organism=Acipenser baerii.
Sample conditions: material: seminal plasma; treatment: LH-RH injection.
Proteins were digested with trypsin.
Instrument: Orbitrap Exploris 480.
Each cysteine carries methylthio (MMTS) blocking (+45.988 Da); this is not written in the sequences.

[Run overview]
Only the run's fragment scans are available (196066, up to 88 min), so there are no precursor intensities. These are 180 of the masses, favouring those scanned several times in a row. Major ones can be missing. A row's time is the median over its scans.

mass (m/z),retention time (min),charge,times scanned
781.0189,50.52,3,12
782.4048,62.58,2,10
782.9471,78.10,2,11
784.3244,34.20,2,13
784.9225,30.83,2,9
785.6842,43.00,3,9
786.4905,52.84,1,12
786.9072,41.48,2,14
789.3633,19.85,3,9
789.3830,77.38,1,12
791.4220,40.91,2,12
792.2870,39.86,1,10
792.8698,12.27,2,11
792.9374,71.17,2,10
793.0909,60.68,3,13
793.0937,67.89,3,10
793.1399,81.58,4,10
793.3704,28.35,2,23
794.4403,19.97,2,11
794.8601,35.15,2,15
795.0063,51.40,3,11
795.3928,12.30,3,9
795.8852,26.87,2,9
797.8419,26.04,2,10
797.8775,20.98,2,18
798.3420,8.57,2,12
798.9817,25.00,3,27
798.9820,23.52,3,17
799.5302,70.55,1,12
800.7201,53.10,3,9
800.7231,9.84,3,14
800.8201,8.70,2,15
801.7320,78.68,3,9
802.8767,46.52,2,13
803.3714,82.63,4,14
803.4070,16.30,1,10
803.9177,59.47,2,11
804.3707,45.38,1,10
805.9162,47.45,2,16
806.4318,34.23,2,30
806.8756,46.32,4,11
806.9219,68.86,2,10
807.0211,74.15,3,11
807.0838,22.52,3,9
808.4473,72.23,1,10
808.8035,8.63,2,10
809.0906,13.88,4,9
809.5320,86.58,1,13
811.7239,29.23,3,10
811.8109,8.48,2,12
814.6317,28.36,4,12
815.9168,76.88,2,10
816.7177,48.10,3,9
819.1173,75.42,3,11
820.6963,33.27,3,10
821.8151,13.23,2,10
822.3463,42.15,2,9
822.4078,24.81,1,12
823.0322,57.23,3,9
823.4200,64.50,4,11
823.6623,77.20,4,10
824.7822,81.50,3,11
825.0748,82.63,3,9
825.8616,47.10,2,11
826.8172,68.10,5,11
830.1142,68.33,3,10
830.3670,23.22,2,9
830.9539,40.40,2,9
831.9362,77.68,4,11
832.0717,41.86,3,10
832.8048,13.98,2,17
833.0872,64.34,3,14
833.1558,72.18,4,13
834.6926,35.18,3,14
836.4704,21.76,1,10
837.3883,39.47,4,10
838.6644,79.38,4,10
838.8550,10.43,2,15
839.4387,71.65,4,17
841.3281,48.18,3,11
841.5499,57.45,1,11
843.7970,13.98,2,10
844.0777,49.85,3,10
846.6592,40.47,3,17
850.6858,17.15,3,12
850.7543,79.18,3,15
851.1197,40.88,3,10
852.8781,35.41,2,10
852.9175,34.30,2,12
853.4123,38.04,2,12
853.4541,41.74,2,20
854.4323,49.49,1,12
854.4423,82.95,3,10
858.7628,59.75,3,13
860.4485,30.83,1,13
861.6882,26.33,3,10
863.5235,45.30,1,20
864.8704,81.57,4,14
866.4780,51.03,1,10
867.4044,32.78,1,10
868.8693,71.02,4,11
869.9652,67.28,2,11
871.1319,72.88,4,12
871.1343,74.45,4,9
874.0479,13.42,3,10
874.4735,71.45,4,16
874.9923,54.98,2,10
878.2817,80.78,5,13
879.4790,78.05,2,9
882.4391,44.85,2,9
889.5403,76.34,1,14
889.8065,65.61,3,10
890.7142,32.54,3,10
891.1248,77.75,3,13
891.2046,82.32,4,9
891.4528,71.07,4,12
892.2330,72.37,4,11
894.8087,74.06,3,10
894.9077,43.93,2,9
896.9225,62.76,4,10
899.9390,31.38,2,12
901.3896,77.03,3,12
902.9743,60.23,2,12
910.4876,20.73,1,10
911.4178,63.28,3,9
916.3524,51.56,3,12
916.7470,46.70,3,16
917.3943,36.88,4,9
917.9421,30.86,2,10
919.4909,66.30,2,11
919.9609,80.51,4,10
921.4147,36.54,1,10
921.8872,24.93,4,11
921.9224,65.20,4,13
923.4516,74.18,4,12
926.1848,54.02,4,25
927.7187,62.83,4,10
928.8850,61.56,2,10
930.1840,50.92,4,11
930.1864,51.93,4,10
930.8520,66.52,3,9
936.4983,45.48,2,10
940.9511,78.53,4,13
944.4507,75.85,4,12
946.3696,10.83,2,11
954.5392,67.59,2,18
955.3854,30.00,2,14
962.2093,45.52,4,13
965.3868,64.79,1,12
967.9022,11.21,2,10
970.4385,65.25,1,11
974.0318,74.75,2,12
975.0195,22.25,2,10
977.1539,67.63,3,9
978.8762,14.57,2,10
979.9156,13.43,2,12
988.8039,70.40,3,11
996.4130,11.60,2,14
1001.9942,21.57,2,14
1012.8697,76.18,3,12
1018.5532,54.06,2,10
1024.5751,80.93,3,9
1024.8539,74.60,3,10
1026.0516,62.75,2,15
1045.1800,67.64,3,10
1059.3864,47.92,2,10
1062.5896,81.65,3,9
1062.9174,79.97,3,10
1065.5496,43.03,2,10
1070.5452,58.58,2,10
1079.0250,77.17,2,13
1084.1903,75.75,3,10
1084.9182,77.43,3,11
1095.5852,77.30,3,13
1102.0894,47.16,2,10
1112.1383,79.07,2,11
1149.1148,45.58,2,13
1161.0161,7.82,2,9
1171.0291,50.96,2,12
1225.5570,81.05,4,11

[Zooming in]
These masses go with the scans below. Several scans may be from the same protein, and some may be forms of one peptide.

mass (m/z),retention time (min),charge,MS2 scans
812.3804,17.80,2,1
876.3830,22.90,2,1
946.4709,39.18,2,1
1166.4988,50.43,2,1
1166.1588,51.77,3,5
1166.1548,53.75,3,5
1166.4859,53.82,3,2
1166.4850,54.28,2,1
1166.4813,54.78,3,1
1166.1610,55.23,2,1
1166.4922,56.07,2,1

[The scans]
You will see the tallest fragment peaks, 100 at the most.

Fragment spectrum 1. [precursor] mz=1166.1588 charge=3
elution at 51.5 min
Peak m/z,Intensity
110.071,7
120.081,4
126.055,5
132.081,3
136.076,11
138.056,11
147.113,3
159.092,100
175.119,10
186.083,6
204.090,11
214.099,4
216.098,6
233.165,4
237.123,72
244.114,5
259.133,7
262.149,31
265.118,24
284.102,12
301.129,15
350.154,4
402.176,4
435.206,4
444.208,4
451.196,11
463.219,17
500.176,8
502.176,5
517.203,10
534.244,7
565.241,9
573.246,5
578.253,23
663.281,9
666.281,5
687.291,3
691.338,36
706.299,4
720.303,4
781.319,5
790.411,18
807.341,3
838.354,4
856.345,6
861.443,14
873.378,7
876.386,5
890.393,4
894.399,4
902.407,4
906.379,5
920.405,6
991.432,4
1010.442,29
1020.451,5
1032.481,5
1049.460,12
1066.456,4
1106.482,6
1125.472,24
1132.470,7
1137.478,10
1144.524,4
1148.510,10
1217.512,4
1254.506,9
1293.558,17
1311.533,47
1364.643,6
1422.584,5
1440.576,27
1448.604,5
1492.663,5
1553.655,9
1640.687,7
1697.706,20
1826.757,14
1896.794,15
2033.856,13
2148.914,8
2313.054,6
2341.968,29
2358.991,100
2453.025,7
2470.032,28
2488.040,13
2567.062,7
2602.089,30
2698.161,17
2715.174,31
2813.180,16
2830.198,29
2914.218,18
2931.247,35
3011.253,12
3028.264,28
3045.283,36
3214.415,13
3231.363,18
Suggested sequence: TYWNTDLNEPNNHAEGSLEGEDCAVLN[+0.9840]SNSR
Conf.: fairly confident
Other possibilities: TYWNTDLNEPNNHAEGSLEGEDCAVLNSN[+0.9840]SR, doubtful
The peaks do not settle the modification site.
Protein: C-type lectin domain family 4 member F (EOD39_21389, A0A444UST5, Acipenser ruthenus)
Ions assigned under the best match:
* 110.071 = immonium H
* 136.076 = immonium Y
* 159.092 = immonium W
* 175.119 = y(1)
* 216.098 = internal-NT
* 237.123 = a(2)
* 262.149 = y(2)
* 265.118 = b(2)
* 301.129 = internal-WN
* 402.176 = internal-WNT
* 444.208 = internal-NTDL
* 451.196 = b(3)
* 463.219 = y(4)
* 517.203 = internal-WNTD
* 534.244 = internal-PNNHA
* 565.241 = b(4)
* 578.253 = y(5)
* 663.281 = internal-PNNHAE
* 666.281 = b(5)
* 691.338 = y(6)
* 781.319 = b(6)
* 790.411 = y(7)
* 861.443 = y(8)
* 876.386 = b(7)-H2O
* 894.399 = b(7)
* 991.432 = b(8)-NH3
* 1010.442 = y(9)
* 1020.451 = b(18)-NH3++
* 1125.472 = y(10)
* 1137.478 = b(9)
* 1217.512 = b(10)-NH3
* 1254.506 = y(11)
* 1311.533 = y(12)
* 1422.584 = y(13)-H2O
* 1440.576 = y(13)
* 1553.655 = y(14)
* 1640.687 = y(15)
* 1697.706 = y(16)
* 1826.757 = y(17)
* 2148.914 = y(20)
* 2341.968 = y(22)-H2O
* 2470.032 = b(22)-NH3
* 2698.161 = y(25)-H2O
* 2813.180 = y(26)-H2O
* 2914.218 = y(27)-H2O
* 3028.264 = y(28)-H2O

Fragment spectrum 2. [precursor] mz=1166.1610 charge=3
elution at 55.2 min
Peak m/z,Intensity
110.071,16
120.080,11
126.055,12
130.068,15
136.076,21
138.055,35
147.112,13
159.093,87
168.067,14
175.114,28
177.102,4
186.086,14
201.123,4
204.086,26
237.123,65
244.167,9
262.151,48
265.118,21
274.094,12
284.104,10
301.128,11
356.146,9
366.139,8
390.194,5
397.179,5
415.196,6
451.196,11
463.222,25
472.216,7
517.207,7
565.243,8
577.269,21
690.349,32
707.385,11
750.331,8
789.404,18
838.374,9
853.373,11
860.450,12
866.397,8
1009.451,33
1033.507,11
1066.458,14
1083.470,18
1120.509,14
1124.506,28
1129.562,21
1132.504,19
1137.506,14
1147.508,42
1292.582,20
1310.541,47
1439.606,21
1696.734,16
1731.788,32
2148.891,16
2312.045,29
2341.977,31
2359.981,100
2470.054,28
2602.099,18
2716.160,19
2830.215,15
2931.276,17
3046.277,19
The same precursor as scan 1, but 4 min later. A modification may sit on another residue here, which would move the fragments between the two sites. Shared peaks include that scan's b(2), b(3), b(4), y(2), y(4) and y(20).
Suggested sequence: TYWNTDLNEPNN[+0.9840]HAEGSLEGEDCAVLNSNSR
Conf.: tentative
Other possibilities: TYWNTDLNEPN[+0.9840]NHAEGSLEGEDCAVLNSNSR, doubtful
The peaks do not settle the modification site.
Protein: C-type lectin domain family 4 member F (EOD39_21389, A0A444UST5, Acipenser ruthenus)
Ions assigned under the best match:
* 110.071 = immonium H
* 136.076 = immonium Y
* 159.093 = immonium W
* 201.123 = internal-SL
* 237.123 = a(2)
* 262.151 = y(2)
* 265.118 = b(2)
* 301.128 = internal-WN
* 451.196 = b(3)
* 463.222 = y(4)
* 517.207 = internal-WNTD
* 565.243 = b(4)
* 577.269 = y(5)
* 690.349 = y(6)
* 860.450 = y(8)
* 1009.451 = y(9)
* 1137.506 = b(9)
* 1310.541 = y(12)
* 1439.606 = y(13)
* 1696.734 = y(16)
* 2148.891 = y(20)
* 2341.977 = y(22)-H2O
* 2359.981 = y(22)
* 2470.054 = b(22)-H2O
* 2716.160 = y(25)
* 3046.277 = y(28)

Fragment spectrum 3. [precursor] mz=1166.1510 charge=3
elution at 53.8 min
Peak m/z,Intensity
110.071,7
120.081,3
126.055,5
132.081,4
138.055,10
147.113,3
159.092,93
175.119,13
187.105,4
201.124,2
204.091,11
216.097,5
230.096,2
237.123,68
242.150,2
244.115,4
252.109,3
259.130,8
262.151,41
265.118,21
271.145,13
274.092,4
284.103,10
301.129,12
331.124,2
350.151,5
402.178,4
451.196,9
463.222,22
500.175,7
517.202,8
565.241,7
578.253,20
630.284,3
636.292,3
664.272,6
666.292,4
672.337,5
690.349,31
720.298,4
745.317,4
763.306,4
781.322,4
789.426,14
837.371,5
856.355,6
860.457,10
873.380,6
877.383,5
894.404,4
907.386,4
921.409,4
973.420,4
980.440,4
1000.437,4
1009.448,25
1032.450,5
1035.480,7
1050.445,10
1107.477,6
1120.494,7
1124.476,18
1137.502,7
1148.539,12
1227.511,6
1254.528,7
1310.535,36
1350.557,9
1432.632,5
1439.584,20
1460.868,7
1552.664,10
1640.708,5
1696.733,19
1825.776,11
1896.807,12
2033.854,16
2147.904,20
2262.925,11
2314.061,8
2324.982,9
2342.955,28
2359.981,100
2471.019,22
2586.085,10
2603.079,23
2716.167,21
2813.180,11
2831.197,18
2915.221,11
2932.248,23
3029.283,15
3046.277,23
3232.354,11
The same precursor as scan 1, but 2 min later. A modification may sit on another residue here, which would move the fragments between the two sites. Shared peaks include that scan's b(4), b(5), b(6), b(7), b(9), y(1), y(2) and y(4).
Suggested sequence: TYWNTDLNEPN[+0.9840]NHAEGSLEGEDCAVLNSNSR
Conf.: tentative
Other possibilities: TYWNTDLNEPNN[+0.9840]HAEGSLEGEDCAVLNSNSR, tentative
The peaks do not settle the modification site.
Protein: C-type lectin domain family 4 member F (EOD39_21389, A0A444UST5, Acipenser ruthenus)
Ions assigned under the best match:
* 110.071 = immonium H
* 159.092 = immonium W
* 175.119 = y(1)
* 201.124 = internal-SL
* 216.097 = internal-NT
* 237.123 = a(2)
* 252.109 = internal-NH
* 262.151 = y(2)
* 265.118 = b(2)
* 301.129 = internal-WN
* 331.124 = internal-NTD
* 350.151 = internal-YW
* 402.178 = internal-WNT
* 451.196 = b(3)
* 463.222 = y(4)
* 517.202 = internal-WNTD
* 565.241 = b(4)
* 664.272 = internal-PN[+0.9840]NHAE
* 666.292 = b(5)
* 672.337 = y(6)-H2O
* 690.349 = y(6)
* 720.298 = y(13)++
* 763.306 = b(6)-H2O
* 781.322 = b(6)
* 789.426 = y(7)
* 860.457 = y(8)
* 877.383 = b(7)-NH3
* 894.404 = b(7)
* 1009.448 = y(9)
* 1107.477 = y(10)-NH3
* 1124.476 = y(10)
* 1137.502 = b(9)
* 1310.535 = y(12)
* 1439.584 = y(13)
* 1552.664 = y(14)
* 1696.733 = y(16)
* 1825.776 = y(17)
* 1896.807 = y(18)
* 2033.854 = y(19)
* 2147.904 = y(20)
* 2262.925 = y(21)
* 2342.955 = y(22)-NH3
* 2359.981 = y(22)
* 2471.019 = b(22)-NH3
* 2586.085 = y(24)-NH3
* 2603.079 = y(24)
* 2716.167 = y(25)
* 2813.180 = y(26)-H2O
* 2831.197 = y(26)
* 2915.221 = y(27)-NH3
* 2932.248 = y(27)
* 3029.283 = y(28)-NH3
* 3046.277 = y(28)
* 3232.354 = y(29)

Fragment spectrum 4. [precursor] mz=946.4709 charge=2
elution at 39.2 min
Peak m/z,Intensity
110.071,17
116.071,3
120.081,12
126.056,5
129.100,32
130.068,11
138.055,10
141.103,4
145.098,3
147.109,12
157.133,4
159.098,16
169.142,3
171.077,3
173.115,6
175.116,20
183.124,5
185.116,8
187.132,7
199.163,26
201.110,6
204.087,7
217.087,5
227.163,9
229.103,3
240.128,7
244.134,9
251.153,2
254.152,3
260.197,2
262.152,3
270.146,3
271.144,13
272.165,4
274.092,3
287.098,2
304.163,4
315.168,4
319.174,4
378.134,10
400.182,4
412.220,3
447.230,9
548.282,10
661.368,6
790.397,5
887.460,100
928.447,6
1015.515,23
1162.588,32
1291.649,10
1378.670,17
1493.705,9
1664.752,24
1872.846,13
Suggested sequence: IIGNDSEFQPELTGAGSR with an M+1 precursor
Conf.: confident
Other possibilities: none
Protein: Thioredoxin-like protein 1 (EOD39_19348, A0A444UYI2, Acipenser ruthenus)
Ions assigned:
* 120.081 = immonium F
* 175.116 = y(1)
* 262.152 = y(2)
* 287.098 = internal-GND
* 319.174 = y(3)
* 400.182 = internal-IGND
* 447.230 = y(5)
* 548.282 = y(6)
* 661.368 = y(7)
* 790.397 = y(8)
* 887.460 = y(9)
* 1015.515 = y(10)
* 1162.588 = y(11)
* 1291.649 = y(12)
* 1378.670 = y(13)
* 1493.705 = y(14)
* 1664.752 = y(16)

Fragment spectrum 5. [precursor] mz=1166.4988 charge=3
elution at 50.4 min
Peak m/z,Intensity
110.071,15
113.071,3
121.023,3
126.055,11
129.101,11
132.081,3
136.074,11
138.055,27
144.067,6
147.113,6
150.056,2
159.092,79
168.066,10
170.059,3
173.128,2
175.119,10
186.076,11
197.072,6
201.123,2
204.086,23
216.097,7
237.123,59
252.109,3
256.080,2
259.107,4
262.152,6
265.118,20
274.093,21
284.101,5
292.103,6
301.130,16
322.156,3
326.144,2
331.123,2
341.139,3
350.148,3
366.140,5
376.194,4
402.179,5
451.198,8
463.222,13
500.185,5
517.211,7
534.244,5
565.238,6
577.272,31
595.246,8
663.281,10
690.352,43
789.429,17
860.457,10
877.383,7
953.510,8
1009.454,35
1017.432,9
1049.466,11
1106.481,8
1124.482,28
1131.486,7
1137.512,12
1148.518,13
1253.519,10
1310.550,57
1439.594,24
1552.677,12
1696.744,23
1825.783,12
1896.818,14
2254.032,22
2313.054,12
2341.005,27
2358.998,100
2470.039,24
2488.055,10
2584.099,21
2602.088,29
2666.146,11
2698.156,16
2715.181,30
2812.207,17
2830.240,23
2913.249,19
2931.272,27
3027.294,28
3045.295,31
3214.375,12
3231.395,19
Suggested sequence: TYWN[+0.9840]TDLNEPNNHAEGSLEGEDCAVLNSNSR with an M+1 precursor
Conf.: tentative
Other possibilities: TYWNTDLN[+0.9840]EPNNHAEGSLEGEDCAVLNSNSR with an M+1 precursor, doubtful
Protein: C-type lectin domain family 4 member F (EOD39_21389, A0A444UST5, Acipenser ruthenus)
Ions assigned under the best match:
* 110.071 = immonium H
* 136.074 = immonium Y
* 159.092 = immonium W
* 173.128 = internal-SL-CO
* 175.119 = y(1)
* 201.123 = internal-SL
* 237.123 = a(2)
* 252.109 = internal-NH
* 262.152 = y(2)
* 265.118 = b(2)
* 322.156 = internal-YW-CO
* 326.144 = internal-PNN
* 350.148 = internal-YW
* 376.194 = y(3)
* 451.198 = b(3)
* 463.222 = y(4)
* 534.244 = internal-PNNHA
* 577.272 = y(5)
* 663.281 = internal-PNNHAE
* 690.352 = y(6)
* 789.429 = y(7)
* 860.457 = y(8)
* 877.383 = b(7)-H2O
* 1009.454 = y(9)
* 1017.432 = y(19)++
* 1106.481 = y(10)-H2O
* 1124.482 = y(10)
* 1131.486 = y(21)++
* 1253.519 = y(11)
* 1310.550 = y(12)
* 1439.594 = y(13)
* 1552.677 = y(14)
* 1696.744 = y(16)
* 1825.783 = y(17)
* 1896.818 = y(18)
* 2341.005 = y(22)-H2O
* 2358.998 = y(22)
* 2470.039 = b(22)-H2O
* 2488.055 = b(22)
* 2584.099 = y(24)-H2O
* 2602.088 = y(24)
* 2698.156 = y(25)-NH3
* 2715.181 = y(25)
* 2812.207 = y(26)-H2O
* 2830.240 = y(26)
* 2913.249 = y(27)-H2O
* 2931.272 = y(27)
* 3214.375 = y(29)-H2O

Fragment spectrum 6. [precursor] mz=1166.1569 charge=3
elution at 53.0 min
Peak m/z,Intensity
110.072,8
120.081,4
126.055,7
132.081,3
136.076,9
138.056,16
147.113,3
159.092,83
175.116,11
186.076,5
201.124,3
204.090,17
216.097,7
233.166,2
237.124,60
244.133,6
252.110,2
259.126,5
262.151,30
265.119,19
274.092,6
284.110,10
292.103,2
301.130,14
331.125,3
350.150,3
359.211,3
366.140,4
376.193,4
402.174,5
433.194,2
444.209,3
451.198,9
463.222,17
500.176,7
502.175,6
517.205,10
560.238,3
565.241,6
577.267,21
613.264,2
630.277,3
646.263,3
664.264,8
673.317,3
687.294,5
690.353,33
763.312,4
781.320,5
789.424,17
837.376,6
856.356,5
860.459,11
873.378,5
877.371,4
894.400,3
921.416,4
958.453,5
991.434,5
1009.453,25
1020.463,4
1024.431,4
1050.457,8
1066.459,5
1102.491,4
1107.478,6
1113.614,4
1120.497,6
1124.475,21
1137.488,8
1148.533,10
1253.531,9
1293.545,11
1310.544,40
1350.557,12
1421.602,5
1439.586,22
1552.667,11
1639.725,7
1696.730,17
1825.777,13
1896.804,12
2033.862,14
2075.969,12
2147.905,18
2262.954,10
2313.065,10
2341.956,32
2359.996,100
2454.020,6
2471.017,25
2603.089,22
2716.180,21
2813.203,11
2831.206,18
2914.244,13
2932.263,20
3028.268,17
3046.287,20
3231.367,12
Same precursor as scan 1. A modification may sit on another residue here, which would move the fragments between the two sites. Recurring here: scan 1's b(3), b(4), b(6), b(7), b(9), y(1), y(2) and y(4).
Suggested sequence: TYWNTDLNEPN[+0.9840]NHAEGSLEGEDCAVLNSNSR
Conf.: tentative
Other possibilities: TYWNTDLNEPNN[+0.9840]HAEGSLEGEDCAVLNSNSR, doubtful
The peaks do not settle the modification site.
Protein: C-type lectin domain family 4 member F (EOD39_21389, A0A444UST5, Acipenser ruthenus)
Ions assigned under the best match:
* 110.072 = immonium H
* 136.076 = immonium Y
* 159.092 = immonium W
* 175.116 = y(1)
* 201.124 = internal-SL
* 216.097 = internal-NT
* 237.124 = a(2)
* 252.110 = internal-NH
* 262.151 = y(2)
* 265.119 = b(2)
* 301.130 = internal-WN
* 331.125 = internal-NTD
* 350.150 = internal-YW
* 376.193 = y(3)
* 402.174 = internal-WNT
* 433.194 = b(3)-H2O
* 444.209 = internal-NTDL
* 451.198 = b(3)
* 463.222 = y(4)
* 517.205 = internal-WNTD
* 560.238 = y(5)-NH3
* 565.241 = b(4)
* 577.267 = y(5)
* 673.317 = y(6)-NH3
* 690.353 = y(6)
* 763.312 = b(6)-H2O
* 781.320 = b(6)
* 789.424 = y(7)
* 860.459 = y(8)
* 877.371 = b(7)-NH3
* 894.400 = b(7)
* 991.434 = b(8)-NH3
* 1009.453 = y(9)
* 1107.478 = y(10)-NH3
* 1124.475 = y(10)
* 1137.488 = b(9)
* 1253.531 = y(11)
* 1293.545 = y(12)-NH3
* 1310.544 = y(12)
* 1421.602 = y(13)-H2O
* 1439.586 = y(13)
* 1552.667 = y(14)
* 1639.725 = y(15)
* 1696.730 = y(16)
* 1825.777 = y(17)
* 1896.804 = y(18)
* 2033.862 = y(19)
* 2147.905 = y(20)
* 2262.954 = y(21)
* 2341.956 = y(22)-H2O
* 2359.996 = y(22)
* 2471.017 = b(22)-NH3
* 2603.089 = y(24)
* 2716.180 = y(25)
* 2813.203 = y(26)-H2O
* 2831.206 = y(26)
* 2914.244 = y(27)-H2O
* 2932.263 = y(27)
* 3028.268 = y(28)-H2O
* 3046.287 = y(28)

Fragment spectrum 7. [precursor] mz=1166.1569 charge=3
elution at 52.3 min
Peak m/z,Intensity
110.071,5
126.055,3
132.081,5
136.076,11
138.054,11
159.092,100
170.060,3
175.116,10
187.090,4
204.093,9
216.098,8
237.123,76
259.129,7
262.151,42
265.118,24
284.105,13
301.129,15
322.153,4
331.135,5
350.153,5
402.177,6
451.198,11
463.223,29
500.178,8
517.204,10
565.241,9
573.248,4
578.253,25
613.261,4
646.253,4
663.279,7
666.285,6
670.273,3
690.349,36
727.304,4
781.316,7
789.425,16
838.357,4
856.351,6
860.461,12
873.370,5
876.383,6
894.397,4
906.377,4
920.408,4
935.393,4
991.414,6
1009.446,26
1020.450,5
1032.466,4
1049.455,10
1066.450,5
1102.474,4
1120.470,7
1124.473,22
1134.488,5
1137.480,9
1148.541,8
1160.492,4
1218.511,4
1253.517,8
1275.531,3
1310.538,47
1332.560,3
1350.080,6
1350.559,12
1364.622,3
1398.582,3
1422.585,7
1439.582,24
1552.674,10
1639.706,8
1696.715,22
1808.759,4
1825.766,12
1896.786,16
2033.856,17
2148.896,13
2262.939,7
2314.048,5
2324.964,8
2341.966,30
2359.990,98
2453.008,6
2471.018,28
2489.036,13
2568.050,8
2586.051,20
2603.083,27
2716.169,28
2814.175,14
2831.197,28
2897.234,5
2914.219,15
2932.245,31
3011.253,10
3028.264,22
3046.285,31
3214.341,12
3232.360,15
Same precursor as scan 1. A modification may sit on another residue here, which would move the fragments between the two sites. The peaks in common include scan 1's b(5), b(6), b(7), b(9), y(1), y(2), y(4) and y(20).
Suggested sequence: TYWNTDLNEPNN[+0.9840]HAEGSLEGEDCAVLNSNSR
Conf.: tentative
Other possibilities: TYWNTDLNEPN[+0.9840]NHAEGSLEGEDCAVLNSNSR, tentative
The peaks do not settle the modification site.
Protein: C-type lectin domain family 4 member F (EOD39_21389, A0A444UST5, Acipenser ruthenus)
Ions assigned under the best match:
* 110.071 = immonium H
* 136.076 = immonium Y
* 159.092 = immonium W
* 175.116 = y(1)
* 216.098 = internal-NT
* 237.123 = a(2)
* 262.151 = y(2)
* 265.118 = b(2)
* 301.129 = internal-WN
* 322.153 = internal-YW-CO
* 350.153 = internal-YW
* 402.177 = internal-WNT
* 451.198 = b(3)
* 463.223 = y(4)
* 517.204 = internal-WNTD
* 565.241 = b(4)
* 666.285 = b(5)
* 690.349 = y(6)
* 781.316 = b(6)
* 789.425 = y(7)
* 860.461 = y(8)
* 876.383 = b(7)-H2O
* 894.397 = b(7)
* 991.414 = b(8)-NH3
* 1009.446 = y(9)
* 1020.450 = b(18)-H2O++
* 1066.450 = y(20)-NH3++
* 1120.470 = b(9)-NH3
* 1124.473 = y(10)
* 1137.480 = b(9)
* 1160.492 = parent-NH3+++
* 1253.517 = y(11)
* 1310.538 = y(12)
* 1350.080 = y(25)-NH3++
* 1422.585 = y(13)-NH3
* 1439.582 = y(13)
* 1552.674 = y(14)
* 1639.706 = y(15)
* 1696.715 = y(16)
* 1808.759 = y(17)-NH3
* 1825.766 = y(17)
* 1896.786 = y(18)
* 2033.856 = y(19)
* 2148.896 = y(20)
* 2262.939 = y(21)
* 2341.966 = y(22)-H2O
* 2359.990 = y(22)
* 2471.018 = b(22)-NH3
* 2489.036 = y(23)
* 2586.051 = y(24)-NH3
* 2603.083 = y(24)
* 2716.169 = y(25)
* 2814.175 = y(26)-NH3
* 2831.197 = y(26)
* 2914.219 = y(27)-H2O
* 2932.245 = y(27)
* 3028.264 = y(28)-H2O
* 3046.285 = y(28)
* 3214.341 = y(29)-H2O
* 3232.360 = y(29)

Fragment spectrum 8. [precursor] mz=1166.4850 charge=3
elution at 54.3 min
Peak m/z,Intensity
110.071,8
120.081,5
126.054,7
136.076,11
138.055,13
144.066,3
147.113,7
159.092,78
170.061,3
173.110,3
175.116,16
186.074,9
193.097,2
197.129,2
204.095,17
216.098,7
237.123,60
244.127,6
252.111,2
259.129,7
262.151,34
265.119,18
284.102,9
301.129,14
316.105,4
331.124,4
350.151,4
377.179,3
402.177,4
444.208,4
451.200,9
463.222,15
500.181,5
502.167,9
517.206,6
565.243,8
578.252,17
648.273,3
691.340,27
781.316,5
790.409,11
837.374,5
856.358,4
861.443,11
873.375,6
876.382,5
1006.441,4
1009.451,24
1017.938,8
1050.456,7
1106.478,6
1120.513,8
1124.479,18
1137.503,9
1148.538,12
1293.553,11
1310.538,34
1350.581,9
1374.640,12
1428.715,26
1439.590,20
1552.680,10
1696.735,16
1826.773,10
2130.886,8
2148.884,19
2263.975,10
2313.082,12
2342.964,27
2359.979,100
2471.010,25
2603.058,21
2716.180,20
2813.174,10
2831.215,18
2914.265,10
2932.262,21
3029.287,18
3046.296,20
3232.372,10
Suggested sequence: TYWNTDLNEPNN[+0.9840]HAEGSLEGEDCAVLNSNSR with an M+1 precursor
Conf.: leaning
Other possibilities: TYWNTDLN[+0.9840]EPNN[+0.9840]HAEGSLEGEDCAVLNSNSR, doubtful; TYWNTDLN[+0.9840]EPN[+0.9840]NHAEGSLEGEDCAVLNSNSR, doubtful
Protein: C-type lectin domain family 4 member F (EOD39_21389, A0A444UST5, Acipenser ruthenus), if the peptide is right
Ions assigned under the best match:
* 110.071 = immonium H
* 136.076 = immonium Y
* 159.092 = immonium W
* 175.116 = y(1)
* 216.098 = internal-NT
* 237.123 = a(2)
* 262.151 = y(2)
* 265.119 = b(2)
* 301.129 = internal-WN
* 331.124 = internal-NTD
* 350.151 = internal-YW
* 402.177 = internal-WNT
* 444.208 = internal-NTDL
* 451.200 = b(3)
* 463.222 = y(4)
* 517.206 = internal-WNTD
* 565.243 = b(4)
* 648.273 = b(5)-H2O
* 781.316 = b(6)
* 876.382 = b(7)-H2O
* 1009.451 = y(9)
* 1106.478 = y(10)-H2O
* 1124.479 = y(10)
* 1137.503 = b(9)
* 1293.553 = y(24)-NH3++
* 1310.538 = y(12)
* 1439.590 = y(13)
* 1552.680 = y(14)
* 1696.735 = y(16)
* 2130.886 = y(20)-H2O
* 2148.884 = y(20)
* 2342.964 = y(22)-NH3
* 2359.979 = y(22)
* 2471.010 = b(22)-NH3
* 2603.058 = y(24)
* 2716.180 = y(25)
* 2813.174 = y(26)-H2O
* 2831.215 = y(26)
* 2914.265 = y(27)-H2O
* 2932.262 = y(27)
* 3029.287 = y(28)-NH3
* 3046.296 = y(28)
* 3232.372 = y(29)

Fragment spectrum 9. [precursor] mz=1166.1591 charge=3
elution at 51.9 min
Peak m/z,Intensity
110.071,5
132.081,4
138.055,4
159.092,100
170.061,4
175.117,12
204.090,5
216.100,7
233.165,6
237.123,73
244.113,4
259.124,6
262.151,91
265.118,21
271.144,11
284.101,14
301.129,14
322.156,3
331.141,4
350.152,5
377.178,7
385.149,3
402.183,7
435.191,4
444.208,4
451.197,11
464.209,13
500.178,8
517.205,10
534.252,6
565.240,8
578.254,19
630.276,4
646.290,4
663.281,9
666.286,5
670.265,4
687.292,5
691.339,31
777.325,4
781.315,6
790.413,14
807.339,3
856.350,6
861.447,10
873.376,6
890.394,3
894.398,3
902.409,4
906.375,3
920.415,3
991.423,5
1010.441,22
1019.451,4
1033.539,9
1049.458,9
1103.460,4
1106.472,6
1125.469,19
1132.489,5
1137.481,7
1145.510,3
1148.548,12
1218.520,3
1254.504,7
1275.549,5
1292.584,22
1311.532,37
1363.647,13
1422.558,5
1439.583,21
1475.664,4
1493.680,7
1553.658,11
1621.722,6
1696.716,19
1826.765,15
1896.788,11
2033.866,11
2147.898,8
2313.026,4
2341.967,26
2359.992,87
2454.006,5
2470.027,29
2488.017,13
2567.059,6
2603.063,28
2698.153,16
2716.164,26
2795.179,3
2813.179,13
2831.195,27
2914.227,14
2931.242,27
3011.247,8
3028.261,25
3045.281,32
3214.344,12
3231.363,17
Same precursor as scan 1 and at about the same time. A modification may sit on another residue here, which would move the fragments between the two sites. The peaks in common include that scan's y(7), y(8), y(9), y(10), y(11), y(12), y(14) and y(17).
Suggested sequence: TYWNTDLNEPNNHAEGSLEGEDCAVLNSN[+0.9840]SR
Conf.: confident
Other possibilities: none
Protein: C-type lectin domain family 4 member F (EOD39_21389, A0A444UST5, Acipenser ruthenus)
Ions assigned:
* 110.071 = immonium H
* 159.092 = immonium W
* 175.117 = y(1)
* 216.100 = internal-NT
* 237.123 = a(2)
* 262.151 = y(2)
* 265.118 = b(2)
* 301.129 = internal-WN
* 322.156 = internal-YW-CO
* 350.152 = internal-YW
* 377.178 = y(3)
* 444.208 = internal-NTDL
* 451.197 = b(3)
* 464.209 = y(4)
* 517.205 = internal-WNTD
* 565.240 = b(4)
* 578.254 = y(5)
* 663.281 = internal-PNNHAE
* 666.286 = b(5)
* 691.339 = y(6)
* 777.325 = y(14)++
* 781.315 = b(6)
* 790.413 = y(7)
* 861.447 = y(8)
* 894.398 = b(7)
* 991.423 = b(8)-NH3
* 1010.441 = y(9)
* 1125.469 = y(10)
* 1137.481 = b(9)
* 1254.504 = y(11)
* 1311.532 = y(12)
* 1422.558 = y(13)-H2O
* 1553.658 = y(14)
* 1826.765 = y(17)
* 2341.967 = y(22)-H2O
* 2359.992 = y(22)
* 2470.027 = b(22)-NH3
* 2603.063 = y(24)
* 2698.153 = y(25)-H2O
* 2716.164 = y(25)
* 2813.179 = y(26)-H2O
* 2831.195 = y(26)
* 2914.227 = y(27)-H2O
* 3028.261 = y(28)-H2O
* 3214.344 = y(29)-H2O

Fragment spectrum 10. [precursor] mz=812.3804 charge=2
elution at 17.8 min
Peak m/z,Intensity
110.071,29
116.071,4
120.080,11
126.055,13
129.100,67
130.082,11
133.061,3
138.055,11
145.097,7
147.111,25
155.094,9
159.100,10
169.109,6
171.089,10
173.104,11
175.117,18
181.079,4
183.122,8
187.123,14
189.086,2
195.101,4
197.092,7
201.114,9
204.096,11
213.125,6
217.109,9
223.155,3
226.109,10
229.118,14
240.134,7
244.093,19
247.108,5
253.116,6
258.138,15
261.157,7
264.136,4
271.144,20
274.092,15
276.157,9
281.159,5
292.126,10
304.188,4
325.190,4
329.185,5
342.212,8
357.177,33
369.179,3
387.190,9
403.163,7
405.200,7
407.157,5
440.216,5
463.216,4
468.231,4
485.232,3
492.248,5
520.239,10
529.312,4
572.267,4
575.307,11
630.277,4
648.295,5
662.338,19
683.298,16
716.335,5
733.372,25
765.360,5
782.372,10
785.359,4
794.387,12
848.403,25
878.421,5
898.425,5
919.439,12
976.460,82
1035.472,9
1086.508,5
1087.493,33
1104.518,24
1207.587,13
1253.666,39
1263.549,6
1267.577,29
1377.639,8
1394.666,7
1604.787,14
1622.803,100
Suggested sequence: IDQYQGADASGLEEK
Conf.: confident
Other possibilities: none
Protein: Thioredoxin-like protein 1 (EOD39_19348, A0A444UYI2, Acipenser ruthenus)
Ions assigned:
* 147.111 = y(1)
* 229.118 = b(2)
* 244.093 = internal-GAD
* 276.157 = y(2)
* 329.185 = a(3)
* 357.177 = b(3)
* 387.190 = y(3)-H2O
* 405.200 = y(3)
* 407.157 = internal-DQY
* 492.248 = a(4)
* 520.239 = b(4)
* 575.307 = y(5)
* 630.277 = b(5)-H2O
* 648.295 = b(5)
* 662.338 = y(6)
* 716.335 = y(7)-NH3
* 733.372 = y(7)
* 848.403 = y(8)
* 919.439 = y(9)
* 976.460 = y(10)
* 1086.508 = y(11)-H2O
* 1087.493 = y(11)-NH3
* 1104.518 = y(11)
* 1267.577 = y(12)
* 1377.639 = y(13)-H2O

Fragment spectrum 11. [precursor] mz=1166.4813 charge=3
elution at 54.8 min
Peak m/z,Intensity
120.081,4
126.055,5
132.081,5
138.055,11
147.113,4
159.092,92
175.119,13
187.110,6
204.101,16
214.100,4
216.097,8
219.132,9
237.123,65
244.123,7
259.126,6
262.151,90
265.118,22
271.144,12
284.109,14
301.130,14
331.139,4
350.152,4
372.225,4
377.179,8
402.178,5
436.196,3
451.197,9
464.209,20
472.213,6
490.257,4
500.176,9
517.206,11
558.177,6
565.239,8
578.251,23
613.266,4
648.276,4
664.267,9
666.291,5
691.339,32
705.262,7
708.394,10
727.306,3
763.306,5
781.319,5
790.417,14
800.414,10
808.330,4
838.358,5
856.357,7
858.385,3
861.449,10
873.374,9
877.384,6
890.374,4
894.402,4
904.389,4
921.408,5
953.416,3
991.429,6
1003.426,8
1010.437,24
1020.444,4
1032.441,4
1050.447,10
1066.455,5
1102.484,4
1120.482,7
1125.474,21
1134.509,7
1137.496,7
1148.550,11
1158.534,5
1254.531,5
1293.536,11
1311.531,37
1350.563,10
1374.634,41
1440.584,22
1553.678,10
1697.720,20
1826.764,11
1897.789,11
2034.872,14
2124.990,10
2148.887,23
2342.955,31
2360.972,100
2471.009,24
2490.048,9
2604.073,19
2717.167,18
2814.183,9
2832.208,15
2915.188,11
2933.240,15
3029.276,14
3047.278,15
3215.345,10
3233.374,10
Compared with scan 9, this peptide measures about 0.97 Da heavier. Recurring here: scan 9's y(7), y(8), y(9), y(10), y(11), y(12), y(14) and y(17). Shifted by that mass: scan 9's y(22) to 2360.972, y(24) to 2604.073, y(25) to 2717.167, y(26) to 2832.208.
Suggested sequence: TYWNTDLNEPN[+0.9840]NHAEGSLEGEDCAVLNSN[+0.9840]SR
Conf.: tentative
Other possibilities: TYWNTDLNEPNN[+0.9840]HAEGSLEGEDCAVLNSN[+0.9840]SR, tentative
The peaks do not settle the modification site.
Protein: C-type lectin domain family 4 member F (EOD39_21389, A0A444UST5, Acipenser ruthenus)
Ions assigned under the best match:
* 159.092 = immonium W
* 175.119 = y(1)
* 216.097 = internal-NT
* 237.123 = a(2)
* 262.151 = y(2)
* 265.118 = b(2)
* 301.130 = internal-WN
* 350.152 = internal-YW
* 377.179 = y(3)
* 402.178 = internal-WNT
* 451.197 = b(3)
* 464.209 = y(4)
* 517.206 = internal-WNTD
* 565.239 = b(4)
* 578.251 = y(5)
* 648.276 = b(5)-H2O
* 666.291 = b(5)
* 691.339 = y(6)
* 763.306 = b(6)-H2O
* 781.319 = b(6)
* 790.417 = y(7)
* 861.449 = y(8)
* 877.384 = b(7)-NH3
* 894.402 = b(7)
* 991.429 = b(8)-NH3
* 1010.437 = y(9)
* 1020.444 = b(18)-H2O++
* 1066.455 = y(20)-NH3++
* 1120.482 = b(9)-NH3
* 1125.474 = y(10)
* 1137.496 = b(9)
* 1254.531 = y(11)
* 1293.536 = y(12)-H2O
* 1311.531 = y(12)
* 1350.563 = y(25)-NH3++
* 1440.584 = y(13)
* 1553.678 = y(14)
* 1697.720 = y(16)
* 1826.764 = y(17)
* 1897.789 = y(18)
* 2034.872 = y(19)
* 2148.887 = y(20)
* 2342.955 = y(22)-H2O
* 2360.972 = y(22)
* 2471.009 = b(22)-NH3
* 2490.048 = y(23)
* 2604.073 = y(24)
* 2717.167 = y(25)
* 2814.183 = y(26)-H2O
* 2832.208 = y(26)
* 2915.188 = y(27)-H2O
* 2933.240 = y(27)
* 3029.276 = y(28)-H2O
* 3047.278 = y(28)
* 3215.345 = y(29)-H2O
* 3233.374 = y(29)

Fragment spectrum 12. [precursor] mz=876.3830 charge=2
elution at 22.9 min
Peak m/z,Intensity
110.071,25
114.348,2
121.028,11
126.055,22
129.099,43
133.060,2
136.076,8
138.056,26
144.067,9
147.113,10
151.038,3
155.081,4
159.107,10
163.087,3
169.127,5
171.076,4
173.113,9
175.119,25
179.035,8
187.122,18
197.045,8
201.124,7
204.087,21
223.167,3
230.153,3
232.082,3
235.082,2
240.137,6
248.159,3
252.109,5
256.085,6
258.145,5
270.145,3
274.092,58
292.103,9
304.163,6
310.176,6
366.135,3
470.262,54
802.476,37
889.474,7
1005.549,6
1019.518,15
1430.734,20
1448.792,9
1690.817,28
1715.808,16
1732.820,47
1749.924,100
Suggested sequence: no peptide assigned

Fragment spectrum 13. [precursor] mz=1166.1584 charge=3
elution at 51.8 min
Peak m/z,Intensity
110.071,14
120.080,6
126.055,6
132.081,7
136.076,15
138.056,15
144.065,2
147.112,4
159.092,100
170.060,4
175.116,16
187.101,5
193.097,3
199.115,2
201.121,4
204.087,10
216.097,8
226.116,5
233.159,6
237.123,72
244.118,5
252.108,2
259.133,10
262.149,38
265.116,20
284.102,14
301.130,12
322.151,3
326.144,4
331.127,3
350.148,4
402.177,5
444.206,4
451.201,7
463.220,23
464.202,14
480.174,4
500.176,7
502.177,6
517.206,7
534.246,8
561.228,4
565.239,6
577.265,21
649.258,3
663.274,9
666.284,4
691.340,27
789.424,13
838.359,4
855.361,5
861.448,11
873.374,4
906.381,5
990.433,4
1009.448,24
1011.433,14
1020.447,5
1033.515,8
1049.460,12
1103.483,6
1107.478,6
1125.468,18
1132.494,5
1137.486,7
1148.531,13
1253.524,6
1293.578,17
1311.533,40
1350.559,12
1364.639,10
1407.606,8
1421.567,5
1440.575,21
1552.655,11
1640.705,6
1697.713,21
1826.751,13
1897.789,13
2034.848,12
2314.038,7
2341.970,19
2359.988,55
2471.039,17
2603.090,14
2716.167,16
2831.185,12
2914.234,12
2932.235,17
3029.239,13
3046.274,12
The same precursor as scan 1 and at about the same time. A modification may sit on another residue here, which would move the fragments between the two sites. Shared peaks include that scan's y(6), y(8), y(10), y(12), y(13), y(15), y(16) and y(17).
Suggested sequence: TYWNTDLNEPNNHAEGSLEGEDCAVLNSN[+0.9840]SR
Conf.: leaning
Other possibilities: TYWNTDLNEPNNHAEGSLEGEDCAVLN[+0.9840]SNSR, doubtful
The peaks do not settle the modification site.
Protein: C-type lectin domain family 4 member F (EOD39_21389, A0A444UST5, Acipenser ruthenus)
Ions assigned under the best match:
* 110.071 = immonium H
* 136.076 = immonium Y
* 159.092 = immonium W
* 175.116 = y(1)
* 201.121 = internal-SL
* 216.097 = internal-NT
* 237.123 = a(2)
* 252.108 = internal-NH
* 262.149 = y(2)
* 265.116 = b(2)
* 301.130 = internal-WN
* 326.144 = internal-PNN
* 331.127 = internal-NTD
* 350.148 = internal-YW
* 402.177 = internal-WNT
* 444.206 = internal-NTDL
* 451.201 = b(3)
* 517.206 = internal-WNTD
* 534.246 = internal-PNNHA
* 561.228 = y(5)-NH3
* 565.239 = b(4)
* 649.258 = b(5)-NH3
* 666.284 = b(5)
* 691.340 = y(6)
* 861.448 = y(8)
* 990.433 = b(8)-H2O
* 1020.447 = b(18)-NH3++
* 1125.468 = y(10)
* 1137.486 = b(9)
* 1311.533 = y(12)
* 1440.575 = y(13)
* 1640.705 = y(15)
* 1697.713 = y(16)
* 1826.751 = y(17)
* 1897.789 = y(18)
* 2034.848 = y(19)
* 2341.970 = y(22)-H2O
* 2359.988 = y(22)
* 2471.039 = y(23)-H2O
* 2603.090 = y(24)
* 2716.167 = y(25)
* 2831.185 = y(26)
* 2914.234 = y(27)-H2O
* 2932.235 = y(27)
* 3029.239 = y(28)-NH3
* 3046.274 = y(28)

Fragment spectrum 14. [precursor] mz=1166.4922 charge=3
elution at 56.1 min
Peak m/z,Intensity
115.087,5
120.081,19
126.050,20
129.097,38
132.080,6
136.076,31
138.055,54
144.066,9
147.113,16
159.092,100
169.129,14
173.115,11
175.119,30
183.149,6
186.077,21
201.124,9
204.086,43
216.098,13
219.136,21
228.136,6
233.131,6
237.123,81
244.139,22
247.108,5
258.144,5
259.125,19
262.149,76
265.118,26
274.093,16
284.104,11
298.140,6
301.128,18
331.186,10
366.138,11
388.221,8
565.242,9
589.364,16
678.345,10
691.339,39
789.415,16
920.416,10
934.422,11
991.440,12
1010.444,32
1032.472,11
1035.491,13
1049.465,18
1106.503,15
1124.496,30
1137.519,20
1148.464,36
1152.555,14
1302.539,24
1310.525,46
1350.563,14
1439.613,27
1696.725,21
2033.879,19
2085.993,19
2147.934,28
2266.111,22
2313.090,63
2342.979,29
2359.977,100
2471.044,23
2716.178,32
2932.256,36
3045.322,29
Suggested sequence: TYWNTDLN[+0.9840]EPNNHAEGSLEGEDCAVLNSN[+0.9840]SR
Conf.: doubtful
Other possibilities: TYWNTDLN[+0.9840]EPN[+0.9840]NHAEGSLEGEDCAVLNSNSR, doubtful; TYWNTDLN[+0.9840]EPNN[+0.9840]HAEGSLEGEDCAVLNSNSR, doubtful
The peaks do not settle the modification site.
Protein: C-type lectin domain family 4 member F (EOD39_21389, A0A444UST5, Acipenser ruthenus), if the peptide is right
Ions assigned under the best match:
* 136.076 = immonium Y
* 159.092 = immonium W
* 175.119 = y(1)
* 237.123 = a(2)
* 244.139 = y(2)-H2O
* 247.108 = b(2)-H2O
* 258.144 = internal-GSL
* 262.149 = y(2)
* 265.118 = b(2)
* 565.242 = b(4)
* 691.339 = y(6)
* 1010.444 = y(9)
* 1302.539 = y(24)++
* 1350.563 = y(25)-NH3++
* 2342.979 = y(22)-NH3
* 2359.977 = y(22)
* 2471.044 = y(23)-H2O

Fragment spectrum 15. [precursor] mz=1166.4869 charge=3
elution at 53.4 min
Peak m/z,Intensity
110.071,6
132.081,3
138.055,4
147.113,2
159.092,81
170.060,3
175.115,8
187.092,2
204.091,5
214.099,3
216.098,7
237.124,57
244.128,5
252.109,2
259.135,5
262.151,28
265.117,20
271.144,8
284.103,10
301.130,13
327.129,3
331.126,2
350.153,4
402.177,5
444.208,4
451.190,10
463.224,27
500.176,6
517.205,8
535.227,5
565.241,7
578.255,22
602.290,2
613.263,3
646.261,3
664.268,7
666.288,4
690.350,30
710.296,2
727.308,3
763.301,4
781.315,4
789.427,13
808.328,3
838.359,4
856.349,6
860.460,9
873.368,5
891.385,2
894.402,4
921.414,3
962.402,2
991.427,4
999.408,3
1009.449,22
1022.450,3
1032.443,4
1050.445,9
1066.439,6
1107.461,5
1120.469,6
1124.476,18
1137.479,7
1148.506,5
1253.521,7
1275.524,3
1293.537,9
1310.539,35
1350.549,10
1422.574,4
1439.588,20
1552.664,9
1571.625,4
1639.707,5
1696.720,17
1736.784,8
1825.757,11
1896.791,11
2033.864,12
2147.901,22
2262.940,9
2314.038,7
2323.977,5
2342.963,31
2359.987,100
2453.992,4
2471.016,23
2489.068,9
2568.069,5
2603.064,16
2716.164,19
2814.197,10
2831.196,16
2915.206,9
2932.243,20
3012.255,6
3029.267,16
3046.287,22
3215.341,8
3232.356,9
Suggested sequence: TYWNTDLNEPN[+0.9840]NHAEGSLEGEDCAVLNSNSR with an M+1 precursor
Conf.: fairly confident
Other possibilities: none
Protein: C-type lectin domain family 4 member F (EOD39_21389, A0A444UST5, Acipenser ruthenus)
Ions assigned:
* 110.071 = immonium H
* 159.092 = immonium W
* 216.098 = internal-NT
* 237.124 = a(2)
* 252.109 = internal-NH
* 262.151 = y(2)
* 265.117 = b(2)
* 301.130 = internal-WN
* 327.129 = internal-PN[+0.9840]N
* 331.126 = internal-NTD
* 350.153 = internal-YW
* 402.177 = internal-WNT
* 444.208 = internal-NTDL
* 451.190 = b(3)
* 463.224 = y(4)
* 517.205 = internal-WNTD
* 535.227 = internal-PN[+0.9840]NHA
* 565.241 = b(4)
* 664.268 = internal-PN[+0.9840]NHAE
* 666.288 = b(5)
* 690.350 = y(6)
* 763.301 = b(6)-H2O
* 781.315 = b(6)
* 789.427 = y(7)
* 860.460 = y(8)
* 894.402 = b(7)
* 991.427 = b(8)-NH3
* 1009.449 = y(9)
* 1107.461 = y(10)-NH3
* 1120.469 = b(9)-NH3
* 1124.476 = y(10)
* 1137.479 = b(9)
* 1253.521 = y(11)
* 1293.537 = y(12)-NH3
* 1310.539 = y(12)
* 1422.574 = y(13)-NH3
* 1439.588 = y(13)
* 1552.664 = y(14)
* 1639.707 = y(15)
* 1696.720 = y(16)
* 1825.757 = y(17)
* 1896.791 = y(18)
* 2033.864 = y(19)
* 2147.901 = y(20)
* 2262.940 = y(21)
* 2342.963 = y(22)-NH3
* 2359.987 = y(22)
* 2471.016 = b(22)-NH3
* 2489.068 = y(23)
* 2603.064 = y(24)
* 2716.164 = y(25)
* 2814.197 = y(26)-NH3
* 2831.196 = y(26)
* 2915.206 = y(27)-NH3
* 2932.243 = y(27)
* 3029.267 = y(28)-NH3
* 3046.287 = y(28)
* 3215.341 = y(29)-NH3
* 3232.356 = y(29)

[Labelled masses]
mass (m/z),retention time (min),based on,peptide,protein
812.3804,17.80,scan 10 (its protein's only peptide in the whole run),IDQYQGADASGLEEK,Thioredoxin-like protein 1 (A0A444UYI2) (rests on one peptide)
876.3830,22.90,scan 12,no label,-
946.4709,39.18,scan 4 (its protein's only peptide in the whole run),IIGNDSEFQPELTGAGSR with an M+1 precursor,Thioredoxin-like protein 1 (A0A444UYI2) (rests on one peptide)
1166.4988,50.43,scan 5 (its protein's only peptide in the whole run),TYWN[+0.9840]TDLNEPNNHAEGSLEGEDCAVLNSNSR with an M+1 precursor (uncertain),C-type lectin domain family 4 member F (A0A444UST5) (rests on one peptide)
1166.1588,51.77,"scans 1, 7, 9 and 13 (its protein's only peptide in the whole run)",TYWNTDLNEPNNHAEGSLEGEDCAVLNSN[+0.9840]SR,C-type lectin domain family 4 member F (A0A444UST5) (rests on one peptide)
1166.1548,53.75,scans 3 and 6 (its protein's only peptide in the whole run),TYWNTDLNEPN[+0.9840]NHAEGSLEGEDCAVLNSNSR (site uncertain),C-type lectin domain family 4 member F (A0A444UST5) (rests on one peptide)
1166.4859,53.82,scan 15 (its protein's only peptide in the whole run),TYWNTDLNEPN[+0.9840]NHAEGSLEGEDCAVLNSNSR with an M+1 precursor,C-type lectin domain family 4 member F (A0A444UST5) (rests on one peptide)
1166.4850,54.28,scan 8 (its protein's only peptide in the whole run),TYWNTDLNEPNN[+0.9840]HAEGSLEGEDCAVLNSNSR with an M+1 precursor (uncertain),"C-type lectin domain family 4 member F (A0A444UST5), if the peptide is right (rests on one peptide)"
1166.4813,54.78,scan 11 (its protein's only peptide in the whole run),TYWNTDLNEPN[+0.9840]NHAEGSLEGEDCAVLNSN[+0.9840]SR (site uncertain),C-type lectin domain family 4 member F (A0A444UST5) (rests on one peptide)
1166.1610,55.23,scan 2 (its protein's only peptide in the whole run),TYWNTDLNEPNN[+0.9840]HAEGSLEGEDCAVLNSNSR (site uncertain),C-type lectin domain family 4 member F (A0A444UST5) (rests on one peptide)
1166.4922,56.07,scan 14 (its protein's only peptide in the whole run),TYWNTDLN[+0.9840]EPNNHAEGSLEGEDCAVLNSN[+0.9840]SR (only a guess),"C-type lectin domain family 4 member F (A0A444UST5), if the peptide is right (rests on one peptide)"

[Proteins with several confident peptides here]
- Scans 4 and 10: 2 peptides of Thioredoxin-like protein 1 (EOD39_19348, A0A444UYI2, Acipenser ruthenus). These scans cover residues 6-23 and 88-102 of its 294 residues.